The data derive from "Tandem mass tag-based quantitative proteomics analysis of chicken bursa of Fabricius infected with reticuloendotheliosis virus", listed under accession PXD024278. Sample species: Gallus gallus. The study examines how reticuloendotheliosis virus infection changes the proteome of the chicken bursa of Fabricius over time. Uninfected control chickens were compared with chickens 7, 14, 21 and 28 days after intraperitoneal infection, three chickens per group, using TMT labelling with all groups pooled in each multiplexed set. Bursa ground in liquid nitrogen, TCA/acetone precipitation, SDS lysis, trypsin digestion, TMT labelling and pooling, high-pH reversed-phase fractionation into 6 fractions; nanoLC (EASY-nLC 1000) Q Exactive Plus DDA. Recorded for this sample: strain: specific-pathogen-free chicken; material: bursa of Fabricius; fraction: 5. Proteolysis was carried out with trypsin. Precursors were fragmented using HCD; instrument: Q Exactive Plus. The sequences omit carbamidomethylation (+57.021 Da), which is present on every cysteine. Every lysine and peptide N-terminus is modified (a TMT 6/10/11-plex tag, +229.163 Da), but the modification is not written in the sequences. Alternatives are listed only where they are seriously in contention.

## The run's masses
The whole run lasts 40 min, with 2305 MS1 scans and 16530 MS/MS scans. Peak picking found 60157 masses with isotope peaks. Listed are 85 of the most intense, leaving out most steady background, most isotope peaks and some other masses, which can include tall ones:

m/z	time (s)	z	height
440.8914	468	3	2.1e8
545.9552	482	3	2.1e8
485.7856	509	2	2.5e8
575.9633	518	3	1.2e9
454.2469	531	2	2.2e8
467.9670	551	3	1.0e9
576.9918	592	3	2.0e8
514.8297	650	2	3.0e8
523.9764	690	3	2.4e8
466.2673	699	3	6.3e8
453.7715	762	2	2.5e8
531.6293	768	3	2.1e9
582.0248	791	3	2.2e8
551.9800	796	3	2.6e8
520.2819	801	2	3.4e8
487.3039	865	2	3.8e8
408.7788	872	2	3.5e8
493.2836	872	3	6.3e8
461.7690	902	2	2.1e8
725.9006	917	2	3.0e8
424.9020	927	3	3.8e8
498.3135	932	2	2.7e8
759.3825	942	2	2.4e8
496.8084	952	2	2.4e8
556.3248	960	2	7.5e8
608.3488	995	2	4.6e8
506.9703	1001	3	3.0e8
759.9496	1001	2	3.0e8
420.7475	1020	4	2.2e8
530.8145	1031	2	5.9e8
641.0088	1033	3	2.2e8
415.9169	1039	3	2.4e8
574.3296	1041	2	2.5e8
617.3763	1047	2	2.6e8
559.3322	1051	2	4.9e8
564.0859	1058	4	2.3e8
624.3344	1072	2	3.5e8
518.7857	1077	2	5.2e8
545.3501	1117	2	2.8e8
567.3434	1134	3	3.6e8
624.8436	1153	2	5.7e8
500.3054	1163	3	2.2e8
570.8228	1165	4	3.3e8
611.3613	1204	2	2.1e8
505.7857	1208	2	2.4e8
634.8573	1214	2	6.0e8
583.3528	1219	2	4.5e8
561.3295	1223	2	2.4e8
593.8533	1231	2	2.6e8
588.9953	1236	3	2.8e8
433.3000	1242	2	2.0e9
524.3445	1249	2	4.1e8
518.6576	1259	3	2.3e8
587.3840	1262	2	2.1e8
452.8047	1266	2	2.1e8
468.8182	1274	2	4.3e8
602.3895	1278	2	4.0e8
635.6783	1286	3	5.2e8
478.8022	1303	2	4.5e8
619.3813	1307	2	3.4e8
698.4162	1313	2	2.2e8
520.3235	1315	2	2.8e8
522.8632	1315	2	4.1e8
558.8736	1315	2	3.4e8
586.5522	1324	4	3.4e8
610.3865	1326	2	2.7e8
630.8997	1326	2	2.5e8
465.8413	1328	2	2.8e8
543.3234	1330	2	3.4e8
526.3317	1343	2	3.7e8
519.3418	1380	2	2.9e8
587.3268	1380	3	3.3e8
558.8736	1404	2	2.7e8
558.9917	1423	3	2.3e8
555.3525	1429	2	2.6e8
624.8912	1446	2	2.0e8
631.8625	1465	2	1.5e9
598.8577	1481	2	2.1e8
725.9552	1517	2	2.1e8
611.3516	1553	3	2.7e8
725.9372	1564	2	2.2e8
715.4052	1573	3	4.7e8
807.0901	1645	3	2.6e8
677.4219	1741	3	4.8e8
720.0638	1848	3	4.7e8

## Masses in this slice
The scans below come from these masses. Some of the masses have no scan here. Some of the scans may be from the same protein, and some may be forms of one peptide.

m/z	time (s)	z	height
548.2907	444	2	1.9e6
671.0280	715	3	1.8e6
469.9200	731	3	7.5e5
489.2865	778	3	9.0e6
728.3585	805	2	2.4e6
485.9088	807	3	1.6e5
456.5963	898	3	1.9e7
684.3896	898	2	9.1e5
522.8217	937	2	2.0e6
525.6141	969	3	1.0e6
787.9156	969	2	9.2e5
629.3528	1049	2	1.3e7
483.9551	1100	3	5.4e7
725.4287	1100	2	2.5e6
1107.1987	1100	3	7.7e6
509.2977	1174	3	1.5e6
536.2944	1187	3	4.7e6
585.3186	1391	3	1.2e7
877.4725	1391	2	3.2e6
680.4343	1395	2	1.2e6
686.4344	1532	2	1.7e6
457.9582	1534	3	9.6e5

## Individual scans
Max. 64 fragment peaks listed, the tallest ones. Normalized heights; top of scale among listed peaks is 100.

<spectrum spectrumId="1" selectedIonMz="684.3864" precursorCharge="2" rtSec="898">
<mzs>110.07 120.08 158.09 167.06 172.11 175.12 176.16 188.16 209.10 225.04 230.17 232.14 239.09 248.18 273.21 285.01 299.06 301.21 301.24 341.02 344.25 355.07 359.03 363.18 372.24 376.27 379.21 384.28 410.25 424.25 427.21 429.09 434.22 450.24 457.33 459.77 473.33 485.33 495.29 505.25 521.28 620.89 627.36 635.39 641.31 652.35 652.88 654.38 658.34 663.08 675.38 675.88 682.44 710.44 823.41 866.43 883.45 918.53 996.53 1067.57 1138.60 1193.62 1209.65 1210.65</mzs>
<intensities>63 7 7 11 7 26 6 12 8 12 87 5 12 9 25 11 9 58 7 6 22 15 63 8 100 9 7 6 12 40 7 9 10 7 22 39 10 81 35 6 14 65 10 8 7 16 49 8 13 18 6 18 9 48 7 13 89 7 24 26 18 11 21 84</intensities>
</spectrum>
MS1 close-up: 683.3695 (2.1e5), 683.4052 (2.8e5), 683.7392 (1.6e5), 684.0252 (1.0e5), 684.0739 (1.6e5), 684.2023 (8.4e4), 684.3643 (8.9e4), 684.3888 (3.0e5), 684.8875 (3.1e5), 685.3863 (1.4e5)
Assignment: AALPQHAAFGR, 90%
Source protein: Nucleoporin 88 (NUP88, A0A8V1AL56)
Peak labels:
  372.24 b2
  883.45 y8
  230.17 intact tag
  485.33 b3
  110.07 Imm-H
  301.21 b1
  710.44 b5
  424.25 b6(2+)
  459.77 b7(2+)
  495.29 b8(2+)
  175.12 y1
  1067.57 y10
  273.21 a1
  996.53 y9
  344.25 a2
  457.33 a3
  675.88 prec-NH3(2+)
  521.28 y5
  658.34 y6
  866.43 y8-NH3
  434.22 internal-PQHA
  682.44 a5
  363.18 internal-PQH
  209.10 internal-HA
  120.08 Imm-F
  641.31 y6-NH3
  158.09 y1-NH3
  918.53 b7
  379.21 y3
  450.24 y4
  427.21 internal-HAAF
  675.38 prec-H2O(2+)
  505.25 internal-PQHAA
  232.14 y2

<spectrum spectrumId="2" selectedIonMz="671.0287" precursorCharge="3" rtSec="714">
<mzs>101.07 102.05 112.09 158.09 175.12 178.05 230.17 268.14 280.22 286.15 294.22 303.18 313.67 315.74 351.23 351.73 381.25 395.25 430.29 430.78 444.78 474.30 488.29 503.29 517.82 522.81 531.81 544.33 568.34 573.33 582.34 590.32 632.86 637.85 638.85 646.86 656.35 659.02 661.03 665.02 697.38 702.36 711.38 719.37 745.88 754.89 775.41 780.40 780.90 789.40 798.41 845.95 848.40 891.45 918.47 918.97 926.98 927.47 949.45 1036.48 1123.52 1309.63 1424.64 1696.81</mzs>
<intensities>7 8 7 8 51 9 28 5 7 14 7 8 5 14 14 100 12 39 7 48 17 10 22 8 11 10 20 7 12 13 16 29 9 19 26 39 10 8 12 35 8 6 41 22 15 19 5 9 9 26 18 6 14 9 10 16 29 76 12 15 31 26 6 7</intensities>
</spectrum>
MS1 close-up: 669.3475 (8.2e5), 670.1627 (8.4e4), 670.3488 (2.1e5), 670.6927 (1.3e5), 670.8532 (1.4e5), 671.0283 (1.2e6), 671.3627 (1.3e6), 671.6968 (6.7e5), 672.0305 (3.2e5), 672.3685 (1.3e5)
Assignment: KDSVSSTEESSLQR, 99%
Source protein: Defective in cullin neddylation 1 domain containing 3 (DCUN1D3, E1BTK1)
Peak labels:
  351.73 b2(2+)
  175.12 y1
  711.38 b9(2+)
  395.25 b3(2+)
  646.86 b8(2+)
  665.02 prec-H2O(3+)
  1123.52 y10
  590.32 y5
  230.17 intact tag
  1309.63 y12
  789.40 b11-H2O(2+)
  719.37 y6
  488.29 b5(2+)
  531.81 b6(2+)
  637.85 b8-H2O(2+)
  754.89 b10(2+)
  798.41 b11(2+)
  444.78 b4(2+)
  582.34 b7(2+)
  918.97 b13(2+)
  1036.48 y9
  745.88 b10-H2O(2+)
  286.15 y2-NH3
  848.40 y7
  573.33 b7-H2O(2+)
  949.45 y8
  522.81 b6-H2O(2+)
  503.29 y4
  158.09 y1-NH3
  303.18 y2
  102.05 Imm-E
  112.09 Imm-R-NH3
  294.22 b1(2+)
  101.07 Imm-Q
  702.36 b9-H2O(2+)
  1424.64 y13
  845.95 b12-H2O(2+)

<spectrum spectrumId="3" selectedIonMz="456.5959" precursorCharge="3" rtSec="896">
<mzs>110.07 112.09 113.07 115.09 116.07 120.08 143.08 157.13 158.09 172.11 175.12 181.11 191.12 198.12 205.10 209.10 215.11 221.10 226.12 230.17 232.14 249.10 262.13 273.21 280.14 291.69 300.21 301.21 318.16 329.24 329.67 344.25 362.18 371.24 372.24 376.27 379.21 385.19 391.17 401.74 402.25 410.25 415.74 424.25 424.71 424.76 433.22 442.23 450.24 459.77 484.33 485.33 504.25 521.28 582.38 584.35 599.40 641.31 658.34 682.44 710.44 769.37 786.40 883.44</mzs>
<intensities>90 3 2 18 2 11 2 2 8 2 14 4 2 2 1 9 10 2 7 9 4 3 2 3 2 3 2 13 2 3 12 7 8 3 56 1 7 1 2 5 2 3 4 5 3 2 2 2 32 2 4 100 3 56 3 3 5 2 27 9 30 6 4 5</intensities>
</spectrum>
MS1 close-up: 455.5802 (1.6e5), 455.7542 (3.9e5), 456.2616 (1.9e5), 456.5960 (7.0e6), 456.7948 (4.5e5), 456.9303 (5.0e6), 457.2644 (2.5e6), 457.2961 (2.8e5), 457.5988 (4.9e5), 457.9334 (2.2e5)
The same neutral mass as scan 1, at another charge and at about the same time. Recurring here: that scan's b7(2+), y1, y2, y3, y4, y5, y6 and y8.
Assignment: AALPQHAAFGR, 99%
Source protein: Nucleoporin 88 (NUP88, A0A8V1AL56)
Peak labels:
  485.33 b3
  110.07 Imm-H
  521.28 y5
  372.24 b2
  450.24 y4
  710.44 b5
  658.34 y6
  115.09 internal-AA-CO
  175.12 y1
  301.21 b1
  329.67 y6(2+)
  120.08 Imm-F
  215.11 y2-NH3
  230.17 intact tag
  682.44 a5
  209.10 internal-HA
  362.18 y3-NH3
  158.09 y1-NH3
  344.25 a2
  379.21 y3
  226.12 internal-PQ
  769.37 y7-NH3
  883.44 y8
  424.25 b6(2+)
  786.40 y7
  232.14 y2
  181.11 internal-HA-CO
  415.74 b6-NH3(2+)
  112.09 Imm-R-NH3
  504.25 y5-NH3
  273.21 a1
  582.38 b4
  280.14 internal-HAA
  198.12 internal-PQ-CO
  459.77 b7(2+)
  433.22 y4-NH3
  442.23 y8(2+)
  641.31 y6-NH3
  143.08 internal-AA
  385.19 y7-NH3(2+)
  205.10 internal-FG

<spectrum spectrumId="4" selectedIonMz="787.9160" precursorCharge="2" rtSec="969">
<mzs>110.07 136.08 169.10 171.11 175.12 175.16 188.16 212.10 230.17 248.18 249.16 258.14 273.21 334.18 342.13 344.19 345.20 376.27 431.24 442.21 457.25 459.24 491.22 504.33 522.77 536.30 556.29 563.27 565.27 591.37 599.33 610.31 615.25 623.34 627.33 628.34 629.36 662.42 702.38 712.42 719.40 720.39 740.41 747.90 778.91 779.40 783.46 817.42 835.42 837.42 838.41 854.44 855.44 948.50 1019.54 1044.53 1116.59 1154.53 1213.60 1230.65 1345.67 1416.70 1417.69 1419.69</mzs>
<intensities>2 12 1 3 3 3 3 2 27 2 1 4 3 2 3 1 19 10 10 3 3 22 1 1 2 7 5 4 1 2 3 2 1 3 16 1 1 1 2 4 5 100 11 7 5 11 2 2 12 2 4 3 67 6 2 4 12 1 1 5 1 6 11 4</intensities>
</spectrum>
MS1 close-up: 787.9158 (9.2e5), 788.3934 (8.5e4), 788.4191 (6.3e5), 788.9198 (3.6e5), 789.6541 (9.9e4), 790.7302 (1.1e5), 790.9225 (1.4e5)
Assignment: DNPALDPSCK, 99%
Source protein: HECT domain E3 ubiquitin protein ligase 3 (HECTD3, A0A8V1AC51)
Peak labels:
  720.39 y4
  855.44 b6
  230.17 intact tag
  459.24 b2
  345.20 b1
  627.33 b4
  1116.59 y8
  835.42 y5
  740.41 b5
  779.40 prec-NH3(2+)
  376.27 y1
  431.24 a2
  536.30 y2
  948.50 y6
  778.91 prec-H2O(2+)
  556.29 b3
  838.41 b6-NH3
  712.42 a5
  599.33 a4
  623.34 y3
  442.21 b2-NH3
  1019.54 y7
  702.38 y4-H2O
  837.42 b6-H2O
  212.10 internal-NP
  169.10 internal-PA
  1213.60 y9-NH3

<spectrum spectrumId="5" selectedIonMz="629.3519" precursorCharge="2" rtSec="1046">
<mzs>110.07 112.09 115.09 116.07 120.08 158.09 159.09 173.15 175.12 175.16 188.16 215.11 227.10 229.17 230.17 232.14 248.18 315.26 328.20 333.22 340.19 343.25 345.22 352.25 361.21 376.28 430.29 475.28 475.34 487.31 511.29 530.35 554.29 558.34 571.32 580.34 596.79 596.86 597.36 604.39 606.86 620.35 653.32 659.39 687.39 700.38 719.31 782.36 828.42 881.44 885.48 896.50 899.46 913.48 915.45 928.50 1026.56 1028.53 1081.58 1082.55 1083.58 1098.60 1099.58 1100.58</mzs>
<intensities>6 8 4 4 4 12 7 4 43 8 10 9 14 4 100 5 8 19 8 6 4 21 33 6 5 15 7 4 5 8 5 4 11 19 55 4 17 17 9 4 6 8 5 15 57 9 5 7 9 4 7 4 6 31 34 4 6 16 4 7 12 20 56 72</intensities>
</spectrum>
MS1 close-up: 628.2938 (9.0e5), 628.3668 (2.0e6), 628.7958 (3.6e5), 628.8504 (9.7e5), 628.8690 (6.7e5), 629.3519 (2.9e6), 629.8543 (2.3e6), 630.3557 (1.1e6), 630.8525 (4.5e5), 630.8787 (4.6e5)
Assignment: LSGAEPELGR, 99%
Source protein: Nucleoporin 88 (NUP88, A0A8V1AL56)
Peak labels:
  230.17 intact tag
  687.39 b5
  571.32 y5
  175.12 y1
  915.45 y9
  345.22 y3
  913.48 b7
  343.25 b1
  558.34 b4
  315.26 a1
  659.39 a5
  227.10 internal-EP
  158.09 y1-NH3
  1083.58 b9
  554.29 y5-NH3
  828.42 y8
  215.11 y2-NH3
  487.31 b3
  328.20 y3-NH3
  112.09 Imm-R-NH3
  620.35 prec-H2O(2+)
  430.29 b2
  885.48 a7
  1026.56 b8
  232.14 y2
  340.19 internal-PEL
  530.35 a4

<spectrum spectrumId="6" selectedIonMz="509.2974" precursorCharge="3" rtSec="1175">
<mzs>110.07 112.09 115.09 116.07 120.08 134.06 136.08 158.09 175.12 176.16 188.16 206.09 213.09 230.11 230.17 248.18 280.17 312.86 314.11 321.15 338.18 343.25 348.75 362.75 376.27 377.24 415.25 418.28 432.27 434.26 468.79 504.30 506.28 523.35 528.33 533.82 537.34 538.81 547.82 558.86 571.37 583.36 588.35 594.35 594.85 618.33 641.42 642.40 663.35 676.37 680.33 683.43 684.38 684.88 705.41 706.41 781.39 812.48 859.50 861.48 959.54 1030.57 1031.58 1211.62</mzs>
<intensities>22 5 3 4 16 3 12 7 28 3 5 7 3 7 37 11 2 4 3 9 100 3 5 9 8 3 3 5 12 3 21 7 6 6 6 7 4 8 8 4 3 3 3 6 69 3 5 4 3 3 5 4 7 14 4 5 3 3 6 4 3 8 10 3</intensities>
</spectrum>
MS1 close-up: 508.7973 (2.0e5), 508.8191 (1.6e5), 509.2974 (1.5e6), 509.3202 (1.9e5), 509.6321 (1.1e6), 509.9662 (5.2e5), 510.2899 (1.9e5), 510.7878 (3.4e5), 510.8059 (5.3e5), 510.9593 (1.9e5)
Assignment: FEKPLDYR, 99%
Source protein: HECT domain E3 ubiquitin protein ligase 3 (HECTD3, A0A8V1AC51)
Peak labels:
  338.18 y2
  594.85 b6(2+)
  230.17 intact tag
  175.12 y1
  120.08 Imm-F
  432.27 b3(2+)
  136.08 Imm-Y
  321.15 y2-NH3
  158.09 y1-NH3
  528.33 b5-H2O(2+)
  506.28 b2
  112.09 Imm-R-NH3
  537.34 b5(2+)
  683.43 internal-KPLD
  377.24 b1
  663.35 y5

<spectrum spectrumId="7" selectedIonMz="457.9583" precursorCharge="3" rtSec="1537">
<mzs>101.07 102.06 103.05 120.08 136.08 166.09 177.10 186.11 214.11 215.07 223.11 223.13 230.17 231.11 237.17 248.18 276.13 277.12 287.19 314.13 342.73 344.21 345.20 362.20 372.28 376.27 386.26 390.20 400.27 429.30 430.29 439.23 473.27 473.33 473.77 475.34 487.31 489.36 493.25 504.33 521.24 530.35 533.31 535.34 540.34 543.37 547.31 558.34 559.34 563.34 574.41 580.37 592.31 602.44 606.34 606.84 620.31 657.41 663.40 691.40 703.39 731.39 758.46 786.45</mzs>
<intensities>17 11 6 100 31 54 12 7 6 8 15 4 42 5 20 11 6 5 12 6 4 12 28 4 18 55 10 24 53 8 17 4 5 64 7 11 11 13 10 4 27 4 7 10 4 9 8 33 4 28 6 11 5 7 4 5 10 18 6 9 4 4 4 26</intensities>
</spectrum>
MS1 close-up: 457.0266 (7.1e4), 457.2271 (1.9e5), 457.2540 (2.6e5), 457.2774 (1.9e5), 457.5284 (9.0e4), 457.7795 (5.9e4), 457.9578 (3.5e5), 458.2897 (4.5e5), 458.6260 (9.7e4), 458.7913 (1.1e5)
Assignment: GLSAVELPK, 99%
Source protein: Nucleoporin 88 (NUP88, A0A8V1AL56)
Peak labels:
  473.33 y2
  376.27 y1
  400.27 b2
  230.17 intact tag
  558.34 b4
  786.45 b6
  237.17 y2(2+)
  372.28 a2
  657.41 b5
  287.19 b1
  487.31 b3
  102.06 Imm-E
  758.46 a6
  530.35 a4
  540.34 b4-H2O

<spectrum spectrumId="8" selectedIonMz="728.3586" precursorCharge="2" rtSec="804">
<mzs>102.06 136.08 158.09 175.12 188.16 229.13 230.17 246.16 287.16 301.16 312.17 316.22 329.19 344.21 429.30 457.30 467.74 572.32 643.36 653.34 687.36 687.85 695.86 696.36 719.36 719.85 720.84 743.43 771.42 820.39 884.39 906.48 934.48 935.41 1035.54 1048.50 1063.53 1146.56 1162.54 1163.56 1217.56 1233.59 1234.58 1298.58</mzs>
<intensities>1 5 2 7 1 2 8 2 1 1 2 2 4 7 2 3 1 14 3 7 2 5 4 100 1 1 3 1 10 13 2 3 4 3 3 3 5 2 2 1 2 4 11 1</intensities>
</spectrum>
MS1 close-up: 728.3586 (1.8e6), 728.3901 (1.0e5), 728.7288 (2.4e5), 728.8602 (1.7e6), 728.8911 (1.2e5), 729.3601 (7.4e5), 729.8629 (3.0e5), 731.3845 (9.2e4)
Assignment: NLDAQYEM[Oxidation]AR, 99%
Source protein: Arginine/serine-rich coiled-coil protein 2 (RSRC2, A0A8V1A5K0)
Peak labels:
  696.36 prec-CH4SO(2+)
  572.32 b3
  820.39 y7-CH4SO
  771.42 b5
  230.17 intact tag
  175.12 y1
  344.21 b1
  1063.53 b7
  136.08 Imm-Y
  934.48 b6
  329.19 y3-CH4SO
  457.30 b2
  643.36 b4
  1048.50 y9-CH4SO
  906.48 a6
  246.16 y2
  158.09 y1-NH3
  429.30 a2
  316.22 a1
  884.39 y7
  1146.56 b8-CH4SO
  229.13 y2-NH3
  719.85 prec-NH3(2+)
  743.43 a5
  102.06 Imm-E
  719.36 prec-H2O(2+)

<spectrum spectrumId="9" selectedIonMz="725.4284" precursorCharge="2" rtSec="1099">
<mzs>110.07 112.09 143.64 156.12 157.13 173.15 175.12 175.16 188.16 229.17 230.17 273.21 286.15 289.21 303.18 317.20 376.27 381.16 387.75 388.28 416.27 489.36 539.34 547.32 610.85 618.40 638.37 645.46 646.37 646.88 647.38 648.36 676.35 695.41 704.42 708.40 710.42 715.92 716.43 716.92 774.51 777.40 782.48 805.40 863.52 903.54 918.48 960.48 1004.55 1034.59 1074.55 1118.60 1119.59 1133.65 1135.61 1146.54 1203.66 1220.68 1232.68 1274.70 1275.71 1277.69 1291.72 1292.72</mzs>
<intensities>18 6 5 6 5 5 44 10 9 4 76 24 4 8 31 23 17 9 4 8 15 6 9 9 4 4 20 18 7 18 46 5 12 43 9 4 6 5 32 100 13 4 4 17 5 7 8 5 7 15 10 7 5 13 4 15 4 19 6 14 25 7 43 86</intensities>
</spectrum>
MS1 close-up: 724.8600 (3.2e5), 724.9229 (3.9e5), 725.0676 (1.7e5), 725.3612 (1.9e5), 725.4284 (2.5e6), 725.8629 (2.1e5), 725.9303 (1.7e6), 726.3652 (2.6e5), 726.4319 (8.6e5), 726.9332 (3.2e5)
Assignment: SVMEELKR, 99%
Source protein: Protein mago nashi homolog (MAGOH, P50594)
Peak labels:
  716.92 prec-NH3(2+)
  230.17 intact tag
  175.12 y1
  716.43 prec-H2O(2+)
  317.20 b1
  638.37 b7(2+)
  645.46 y3
  805.40 b5
  1034.59 y6
  416.27 b2
  774.51 y4
  1133.65 y7
  676.35 b4
  547.32 b3
  918.48 b6
  289.21 a1
  388.28 a2
  903.54 y5
  112.09 Imm-R-NH3
  648.36 a4
  777.40 a5
  387.75 y4(2+)

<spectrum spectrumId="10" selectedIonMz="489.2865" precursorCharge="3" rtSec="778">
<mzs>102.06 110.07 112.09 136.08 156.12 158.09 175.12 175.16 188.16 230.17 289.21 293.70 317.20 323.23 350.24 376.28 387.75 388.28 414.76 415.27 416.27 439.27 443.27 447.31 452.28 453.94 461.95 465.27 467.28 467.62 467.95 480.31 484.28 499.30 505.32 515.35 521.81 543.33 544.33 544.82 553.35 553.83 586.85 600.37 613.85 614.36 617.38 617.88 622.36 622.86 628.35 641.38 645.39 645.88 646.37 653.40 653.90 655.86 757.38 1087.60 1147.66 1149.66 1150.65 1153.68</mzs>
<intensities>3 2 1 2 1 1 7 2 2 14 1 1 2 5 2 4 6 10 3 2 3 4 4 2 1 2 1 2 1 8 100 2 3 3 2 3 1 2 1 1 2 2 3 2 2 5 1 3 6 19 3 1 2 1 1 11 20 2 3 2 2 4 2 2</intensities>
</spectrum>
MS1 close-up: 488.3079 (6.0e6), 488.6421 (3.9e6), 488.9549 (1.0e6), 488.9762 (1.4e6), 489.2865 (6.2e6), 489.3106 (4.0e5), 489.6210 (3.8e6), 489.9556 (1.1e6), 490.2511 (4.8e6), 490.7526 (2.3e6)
Compared with scan 9, this peptide measures about 16.00 Da heavier. Recurring here: that scan's b1, b2, y1 and y4(2+). Shifted by that mass, divided by the ion's charge: that scan's b7(2+) to 646.37.
Assignment: SVM[Oxidation]EELKR, 99%
Source protein: Protein mago nashi homolog (MAGOH, P50594)
Peak labels:
  467.95 prec-CH4SO(3+)
  230.17 intact tag
  388.28 a2
  175.12 y1
  387.75 y4(2+)
  323.23 y3(2+)
  443.27 y5-H2O(2+)
  628.35 b4-CH4SO
  416.27 b2
  102.06 Imm-E
  499.30 b3-CH4SO
  515.35 y2-NH3
  317.20 b1
  158.09 y1-NH3
  112.09 Imm-R-NH3
  646.37 b7(2+)
  289.21 a1
  452.28 y5(2+)

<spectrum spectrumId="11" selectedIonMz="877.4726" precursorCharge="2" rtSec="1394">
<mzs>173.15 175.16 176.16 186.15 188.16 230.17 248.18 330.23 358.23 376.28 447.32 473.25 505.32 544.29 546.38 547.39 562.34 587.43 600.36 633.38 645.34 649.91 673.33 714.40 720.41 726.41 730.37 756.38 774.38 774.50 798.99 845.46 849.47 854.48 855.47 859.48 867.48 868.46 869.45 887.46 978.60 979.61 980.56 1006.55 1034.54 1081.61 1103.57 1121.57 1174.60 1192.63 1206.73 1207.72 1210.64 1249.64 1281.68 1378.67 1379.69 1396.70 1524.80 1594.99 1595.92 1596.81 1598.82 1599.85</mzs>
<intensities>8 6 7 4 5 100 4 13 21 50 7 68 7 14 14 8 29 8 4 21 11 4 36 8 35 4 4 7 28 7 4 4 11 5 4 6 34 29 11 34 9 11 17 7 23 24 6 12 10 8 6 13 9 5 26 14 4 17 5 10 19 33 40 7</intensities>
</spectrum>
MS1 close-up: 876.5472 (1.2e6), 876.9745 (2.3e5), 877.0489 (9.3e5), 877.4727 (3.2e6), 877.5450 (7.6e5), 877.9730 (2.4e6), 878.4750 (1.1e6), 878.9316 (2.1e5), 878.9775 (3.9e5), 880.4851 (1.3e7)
Assignment: QDAETLFSAGEK, 99%
Source protein: Annexin (ANXA8L1, A0A8V0Z991)
Peak labels:
  230.17 intact tag
  473.25 b2
  376.28 y1
  673.33 b4
  720.41 y5
  867.48 y6
  887.46 b6
  868.46 prec-H2O(2+)
  562.34 y3
  774.38 b5
  1281.68 y10
  1081.61 y8
  1034.54 b7
  358.23 b1
  633.38 y4
  1396.70 y11
  980.56 y7
  544.29 b3
  1378.67 b11
  330.23 a1
  1121.57 b8
  849.47 y6-H2O
  869.45 b6-H2O
  645.34 a4
  1174.60 b9-H2O
  1210.64 y9
  1192.63 y9-H2O
  505.32 y2
  1249.64 b10
  1379.69 y11-NH3

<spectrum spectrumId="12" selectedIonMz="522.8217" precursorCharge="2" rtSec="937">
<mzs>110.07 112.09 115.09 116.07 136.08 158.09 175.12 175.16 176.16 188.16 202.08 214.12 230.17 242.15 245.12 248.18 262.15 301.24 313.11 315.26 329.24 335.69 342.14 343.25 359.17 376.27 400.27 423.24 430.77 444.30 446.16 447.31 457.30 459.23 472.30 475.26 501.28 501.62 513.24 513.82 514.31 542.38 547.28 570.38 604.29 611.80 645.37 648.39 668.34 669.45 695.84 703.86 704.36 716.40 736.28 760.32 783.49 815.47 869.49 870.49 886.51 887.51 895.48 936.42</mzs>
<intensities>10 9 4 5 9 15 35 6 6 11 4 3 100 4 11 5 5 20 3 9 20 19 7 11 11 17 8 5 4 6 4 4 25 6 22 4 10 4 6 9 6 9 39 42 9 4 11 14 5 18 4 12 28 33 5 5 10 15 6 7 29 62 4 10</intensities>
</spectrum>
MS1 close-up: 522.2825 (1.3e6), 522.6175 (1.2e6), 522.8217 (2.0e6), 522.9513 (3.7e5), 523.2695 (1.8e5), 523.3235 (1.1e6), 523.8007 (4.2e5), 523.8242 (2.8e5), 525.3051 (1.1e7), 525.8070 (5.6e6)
Assignment: VAGIVNSR, 99%
Source protein: RING-type E3 ubiquitin transferase (RNF123, A0A8V1A7T1)
Peak labels:
  230.17 intact tag
  570.38 b4
  175.12 y1
  716.40 y7
  457.30 b3
  301.24 a1
  329.24 b1
  669.45 b5
  158.09 y1-NH3
  245.12 y2-NH3
  645.37 y6
  359.17 y3-NH3
  783.49 b6
  542.38 a4
  513.82 prec-H2O(2+)
  112.09 Imm-R-NH3
  400.27 b2
  262.15 y2
  475.26 y4
  242.15 internal-AGI

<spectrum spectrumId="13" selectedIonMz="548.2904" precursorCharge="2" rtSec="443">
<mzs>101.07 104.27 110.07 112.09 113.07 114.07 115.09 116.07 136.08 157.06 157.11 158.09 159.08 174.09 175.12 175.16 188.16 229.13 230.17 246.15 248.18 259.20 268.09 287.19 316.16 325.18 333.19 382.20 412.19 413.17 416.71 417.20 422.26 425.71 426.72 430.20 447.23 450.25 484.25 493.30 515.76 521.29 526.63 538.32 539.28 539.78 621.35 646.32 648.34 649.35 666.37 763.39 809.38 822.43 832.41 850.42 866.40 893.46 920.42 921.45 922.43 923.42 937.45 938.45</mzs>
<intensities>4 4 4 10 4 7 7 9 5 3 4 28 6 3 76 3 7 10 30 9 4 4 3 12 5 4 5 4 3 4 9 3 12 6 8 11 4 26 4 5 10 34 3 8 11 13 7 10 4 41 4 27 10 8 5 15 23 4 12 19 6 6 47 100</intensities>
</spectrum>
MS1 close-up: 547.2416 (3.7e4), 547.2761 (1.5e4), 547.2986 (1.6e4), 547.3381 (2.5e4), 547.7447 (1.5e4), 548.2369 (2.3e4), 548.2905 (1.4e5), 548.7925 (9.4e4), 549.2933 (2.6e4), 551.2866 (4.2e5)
Assignment: GYAQNSAR, 99%
Source protein: Timeless circadian regulator (TIMELESS, A0A8V0ZW33)
Peak labels:
  175.12 y1
  649.35 b4
  521.29 b3
  230.17 intact tag
  158.09 y1-NH3
  763.39 b5
  450.25 b2
  850.42 b6
  539.78 prec-NH3(2+)
  287.19 b1
  422.26 a2
  430.20 y4-NH3
  539.28 prec-H2O(2+)
  229.13 y2-NH3
  646.32 y6
  112.09 Imm-R-NH3
  809.38 y7
  246.15 y2
  822.43 a6
  621.35 a4
  159.08 internal-SA
  333.19 y3
  136.08 Imm-Y
  493.30 a3
  832.41 b6-H2O
  316.16 y3-NH3
  101.07 Imm-Q
  259.20 a1
  157.11 y1-H2O
  447.23 y4

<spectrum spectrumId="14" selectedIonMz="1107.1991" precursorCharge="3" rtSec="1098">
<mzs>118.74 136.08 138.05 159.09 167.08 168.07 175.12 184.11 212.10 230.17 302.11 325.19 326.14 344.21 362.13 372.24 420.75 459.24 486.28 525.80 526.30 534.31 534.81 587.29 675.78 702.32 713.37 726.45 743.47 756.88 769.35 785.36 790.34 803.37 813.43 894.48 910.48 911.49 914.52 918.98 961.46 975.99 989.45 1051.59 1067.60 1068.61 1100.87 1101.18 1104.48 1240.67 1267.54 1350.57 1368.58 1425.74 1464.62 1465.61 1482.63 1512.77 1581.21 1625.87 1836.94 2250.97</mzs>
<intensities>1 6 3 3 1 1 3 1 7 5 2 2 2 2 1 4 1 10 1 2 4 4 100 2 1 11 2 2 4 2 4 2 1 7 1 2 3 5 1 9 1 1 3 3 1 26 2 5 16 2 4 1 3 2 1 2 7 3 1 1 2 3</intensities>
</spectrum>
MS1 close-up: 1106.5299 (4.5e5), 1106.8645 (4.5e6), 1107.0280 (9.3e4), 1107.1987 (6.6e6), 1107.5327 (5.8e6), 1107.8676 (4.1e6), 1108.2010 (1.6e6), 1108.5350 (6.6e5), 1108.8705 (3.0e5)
Assignment: NDQDTWDYTNPNLSGQGDPGGNPNKR selected as M+1, 99%
Source protein: Heterogeneous nuclear ribonucleoprotein L (LOC101749377, A0A8V0Y526)
Peak labels:
  534.81 y8(2+)
  1068.61 y8
  1104.48 b7
  702.32 b4
  459.24 b2
  918.98 y16(2+)
  1482.63 b10
  803.37 b5
  212.10 internal-NP
  136.08 Imm-Y
  1101.18 prec-NH3(3+)
  230.17 intact tag
  526.30 y8-NH3(2+)
  372.24 y4(2+)
  1267.54 b8
  743.47 y4
  175.12 y1
  989.45 b6
  1512.77 y13
  1051.59 y8-NH3
  159.09 Imm-W
  1368.58 b9
  2250.97 b18
  325.19 internal-PNL
  326.14 internal-NPN
  756.88 y13(2+)
  726.45 y4-NH3
  344.21 b1
  587.29 b3
  1425.74 y12
  713.37 y12(2+)
  1465.61 b10-NH3
  302.11 internal-WD
  785.36 b5-H2O
  1836.94 y16
  1240.67 y10
  184.11 internal-NP-CO
  1350.57 b9-H2O
  961.46 a6
  975.99 y17(2+)
  813.43 y14(2+)
  486.28 y7(2+)
  1464.62 b10-H2O
  1625.87 y14
  420.75 y5-NH3(2+)

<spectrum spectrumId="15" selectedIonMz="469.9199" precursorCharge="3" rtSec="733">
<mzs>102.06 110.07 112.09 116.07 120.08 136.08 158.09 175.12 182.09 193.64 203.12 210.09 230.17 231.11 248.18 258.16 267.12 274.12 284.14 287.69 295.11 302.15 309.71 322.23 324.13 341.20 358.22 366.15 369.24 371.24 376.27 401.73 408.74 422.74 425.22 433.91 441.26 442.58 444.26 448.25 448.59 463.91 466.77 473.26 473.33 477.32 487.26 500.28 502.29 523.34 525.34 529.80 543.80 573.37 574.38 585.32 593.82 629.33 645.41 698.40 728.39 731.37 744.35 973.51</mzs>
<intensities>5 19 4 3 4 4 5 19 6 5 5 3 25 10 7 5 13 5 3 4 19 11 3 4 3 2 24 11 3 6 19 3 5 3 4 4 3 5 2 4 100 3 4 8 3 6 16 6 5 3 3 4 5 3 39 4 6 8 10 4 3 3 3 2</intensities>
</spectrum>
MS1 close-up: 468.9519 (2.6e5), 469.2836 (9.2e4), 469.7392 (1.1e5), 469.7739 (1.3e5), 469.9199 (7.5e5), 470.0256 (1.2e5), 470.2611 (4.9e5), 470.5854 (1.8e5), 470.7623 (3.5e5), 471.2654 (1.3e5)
Assignment: RLTDEELM[Oxidation]R, 75%
Source protein: G-patch domain containing 4/pseudo (GPATCH4, A0A8V1AC52), if the peptide is right
Peak labels:
  448.59 prec-CH4SO(3+)
  230.17 intact tag
  358.22 b4(2+)
  175.12 y1
  487.26 b6(2+)
  629.33 y5-CH4SO
  500.28 y4-CH4SO
  371.24 y3-CH4SO
  102.06 Imm-E
  158.09 y1-NH3
  543.80 b7(2+)
  258.16 y2-CH4SO
  193.64 b1(2+)
  698.40 b4-NH3
  112.09 Imm-R-NH3
  422.74 b5(2+)
  463.91 prec-H2O(3+)
  744.35 y6-CH4SO
  973.51 b6

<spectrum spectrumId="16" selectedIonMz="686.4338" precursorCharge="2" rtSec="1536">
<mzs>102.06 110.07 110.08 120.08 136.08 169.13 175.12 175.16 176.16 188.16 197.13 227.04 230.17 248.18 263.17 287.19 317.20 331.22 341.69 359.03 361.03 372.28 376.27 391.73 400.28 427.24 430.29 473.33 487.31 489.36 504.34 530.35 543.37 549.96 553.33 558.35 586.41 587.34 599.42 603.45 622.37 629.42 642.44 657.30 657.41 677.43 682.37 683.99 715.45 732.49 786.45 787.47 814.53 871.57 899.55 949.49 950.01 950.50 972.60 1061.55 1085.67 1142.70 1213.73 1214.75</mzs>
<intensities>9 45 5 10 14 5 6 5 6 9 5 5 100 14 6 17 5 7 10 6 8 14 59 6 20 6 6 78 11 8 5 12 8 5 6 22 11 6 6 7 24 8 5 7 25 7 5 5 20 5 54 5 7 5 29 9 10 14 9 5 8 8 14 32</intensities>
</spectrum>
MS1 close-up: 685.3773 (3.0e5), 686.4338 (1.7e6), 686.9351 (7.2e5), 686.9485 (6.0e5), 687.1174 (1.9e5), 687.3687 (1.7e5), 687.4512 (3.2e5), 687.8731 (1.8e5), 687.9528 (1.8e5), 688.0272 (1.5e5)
The same neutral mass as scan 7, in a different charge state and at about the same time. The peaks in common include that scan's b1, b2, b3, b4, b5, b6, y1 and y2.
Assignment: GLSAVELPK, 99%
Source protein: Nucleoporin 88 (NUP88, A0A8V1AL56)
Peak labels:
  230.17 intact tag
  473.33 y2
  376.27 y1
  786.45 b6
  899.55 b7
  657.41 b5
  558.35 b4
  715.45 y4
  400.28 b2
  287.19 b1
  372.28 a2
  530.35 a4
  586.41 y3
  487.31 b3
  102.06 Imm-E
  972.60 y7
  1085.67 y8
  629.42 a5
  677.43 prec-H2O(2+)
  814.53 y5

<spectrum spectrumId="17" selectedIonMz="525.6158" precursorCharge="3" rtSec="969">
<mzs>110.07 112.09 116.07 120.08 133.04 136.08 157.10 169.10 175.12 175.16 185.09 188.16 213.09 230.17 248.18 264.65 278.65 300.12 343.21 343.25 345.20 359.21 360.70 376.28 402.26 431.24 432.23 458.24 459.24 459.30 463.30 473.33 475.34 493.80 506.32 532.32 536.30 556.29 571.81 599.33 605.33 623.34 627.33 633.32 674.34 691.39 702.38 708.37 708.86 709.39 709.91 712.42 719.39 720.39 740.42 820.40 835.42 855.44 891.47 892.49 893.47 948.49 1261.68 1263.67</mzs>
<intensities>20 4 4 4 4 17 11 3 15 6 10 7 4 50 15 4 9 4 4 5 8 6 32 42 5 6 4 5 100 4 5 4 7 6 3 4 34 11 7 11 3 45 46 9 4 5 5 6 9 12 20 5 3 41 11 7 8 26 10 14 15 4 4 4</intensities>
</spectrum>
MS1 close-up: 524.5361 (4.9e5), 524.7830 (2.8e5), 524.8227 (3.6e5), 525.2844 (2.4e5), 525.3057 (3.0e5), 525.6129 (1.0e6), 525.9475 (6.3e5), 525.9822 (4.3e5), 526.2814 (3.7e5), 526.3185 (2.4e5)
The same neutral mass as scan 4, in a different charge state and at about the same time. Recurring here: scan 4's b5, b6, y1, y2, y3, y4, y5 and y6.
Assignment: DNPALDPSCK, 90%
Source protein: HECT domain E3 ubiquitin protein ligase 3 (HECTD3, A0A8V1AC51)
Peak labels:
  459.24 b2
  230.17 intact tag
  627.33 b4
  623.34 y3
  376.28 y1
  720.39 y4
  536.30 y2
  360.70 y4(2+)
  855.44 b6
  556.29 b3
  599.33 a4
  157.10 internal-PS-CO
  740.42 b5
  185.09 internal-PS
  835.42 y5
  345.20 b1
  431.24 a2
  712.42 a5
  702.38 y4-H2O
  948.49 y6
  133.04 Imm-C(cam)
  213.09 internal-DP
  300.12 internal-DPS
  605.33 y3-H2O
  169.10 internal-PA

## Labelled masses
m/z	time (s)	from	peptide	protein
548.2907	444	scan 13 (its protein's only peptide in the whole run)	GYAQNSAR	TIMELESS (rests on one peptide)
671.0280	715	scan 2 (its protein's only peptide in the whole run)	KDSVSSTEESSLQR	DCUN1D3 (rests on one peptide)
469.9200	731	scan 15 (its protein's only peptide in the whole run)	RLTDEELM[Oxidation]R (uncertain)	GPATCH4, if the peptide is right (rests on one peptide)
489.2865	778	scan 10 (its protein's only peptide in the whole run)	SVM[Oxidation]EELKR	MAGOH (rests on one peptide)
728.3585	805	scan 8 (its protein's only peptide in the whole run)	NLDAQYEM[Oxidation]AR	RSRC2 (rests on one peptide)
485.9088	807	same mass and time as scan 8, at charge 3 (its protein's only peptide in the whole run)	NLDAQYEM[Oxidation]AR	RSRC2 (rests on one peptide)
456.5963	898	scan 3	AALPQHAAFGR	NUP88
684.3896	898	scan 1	AALPQHAAFGR	NUP88
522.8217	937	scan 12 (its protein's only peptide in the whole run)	VAGIVNSR	RNF123 (rests on one peptide)
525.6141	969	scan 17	DNPALDPSCK	HECTD3
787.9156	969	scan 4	DNPALDPSCK	HECTD3
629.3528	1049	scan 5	LSGAEPELGR	NUP88
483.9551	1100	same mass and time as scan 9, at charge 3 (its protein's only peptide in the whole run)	SVMEELKR	MAGOH (rests on one peptide)
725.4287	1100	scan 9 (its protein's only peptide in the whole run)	SVMEELKR	MAGOH (rests on one peptide)
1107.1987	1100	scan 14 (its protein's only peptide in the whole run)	NDQDTWDYTNPNLSGQGDPGGNPNKR selected as M+1	Heterogeneous nuclear ribonucleoprotein L (A0A8V0Y526) (rests on one peptide)
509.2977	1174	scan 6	FEKPLDYR	HECTD3
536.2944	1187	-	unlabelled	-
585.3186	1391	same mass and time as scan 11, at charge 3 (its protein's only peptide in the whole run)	QDAETLFSAGEK	ANXA8L1 (rests on one peptide)
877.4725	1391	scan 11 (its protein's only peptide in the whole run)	QDAETLFSAGEK	ANXA8L1 (rests on one peptide)
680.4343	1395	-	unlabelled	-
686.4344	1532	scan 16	GLSAVELPK	NUP88
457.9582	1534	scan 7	GLSAVELPK	NUP88

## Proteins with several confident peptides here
- Scans 1, 3, 5, 7 and 16: 3 peptides of Nucleoporin 88 (NUP88, A0A8V1AL56). These scans cover residues 13-23, 69-78 and 111-119 of its 722 residues.
- Scans 4, 6 and 17: 2 peptides of HECT domain E3 ubiquitin protein ligase 3 (HECTD3, A0A8V1AC51). These scans cover residues 470-479 and 496-503 of its 845 residues.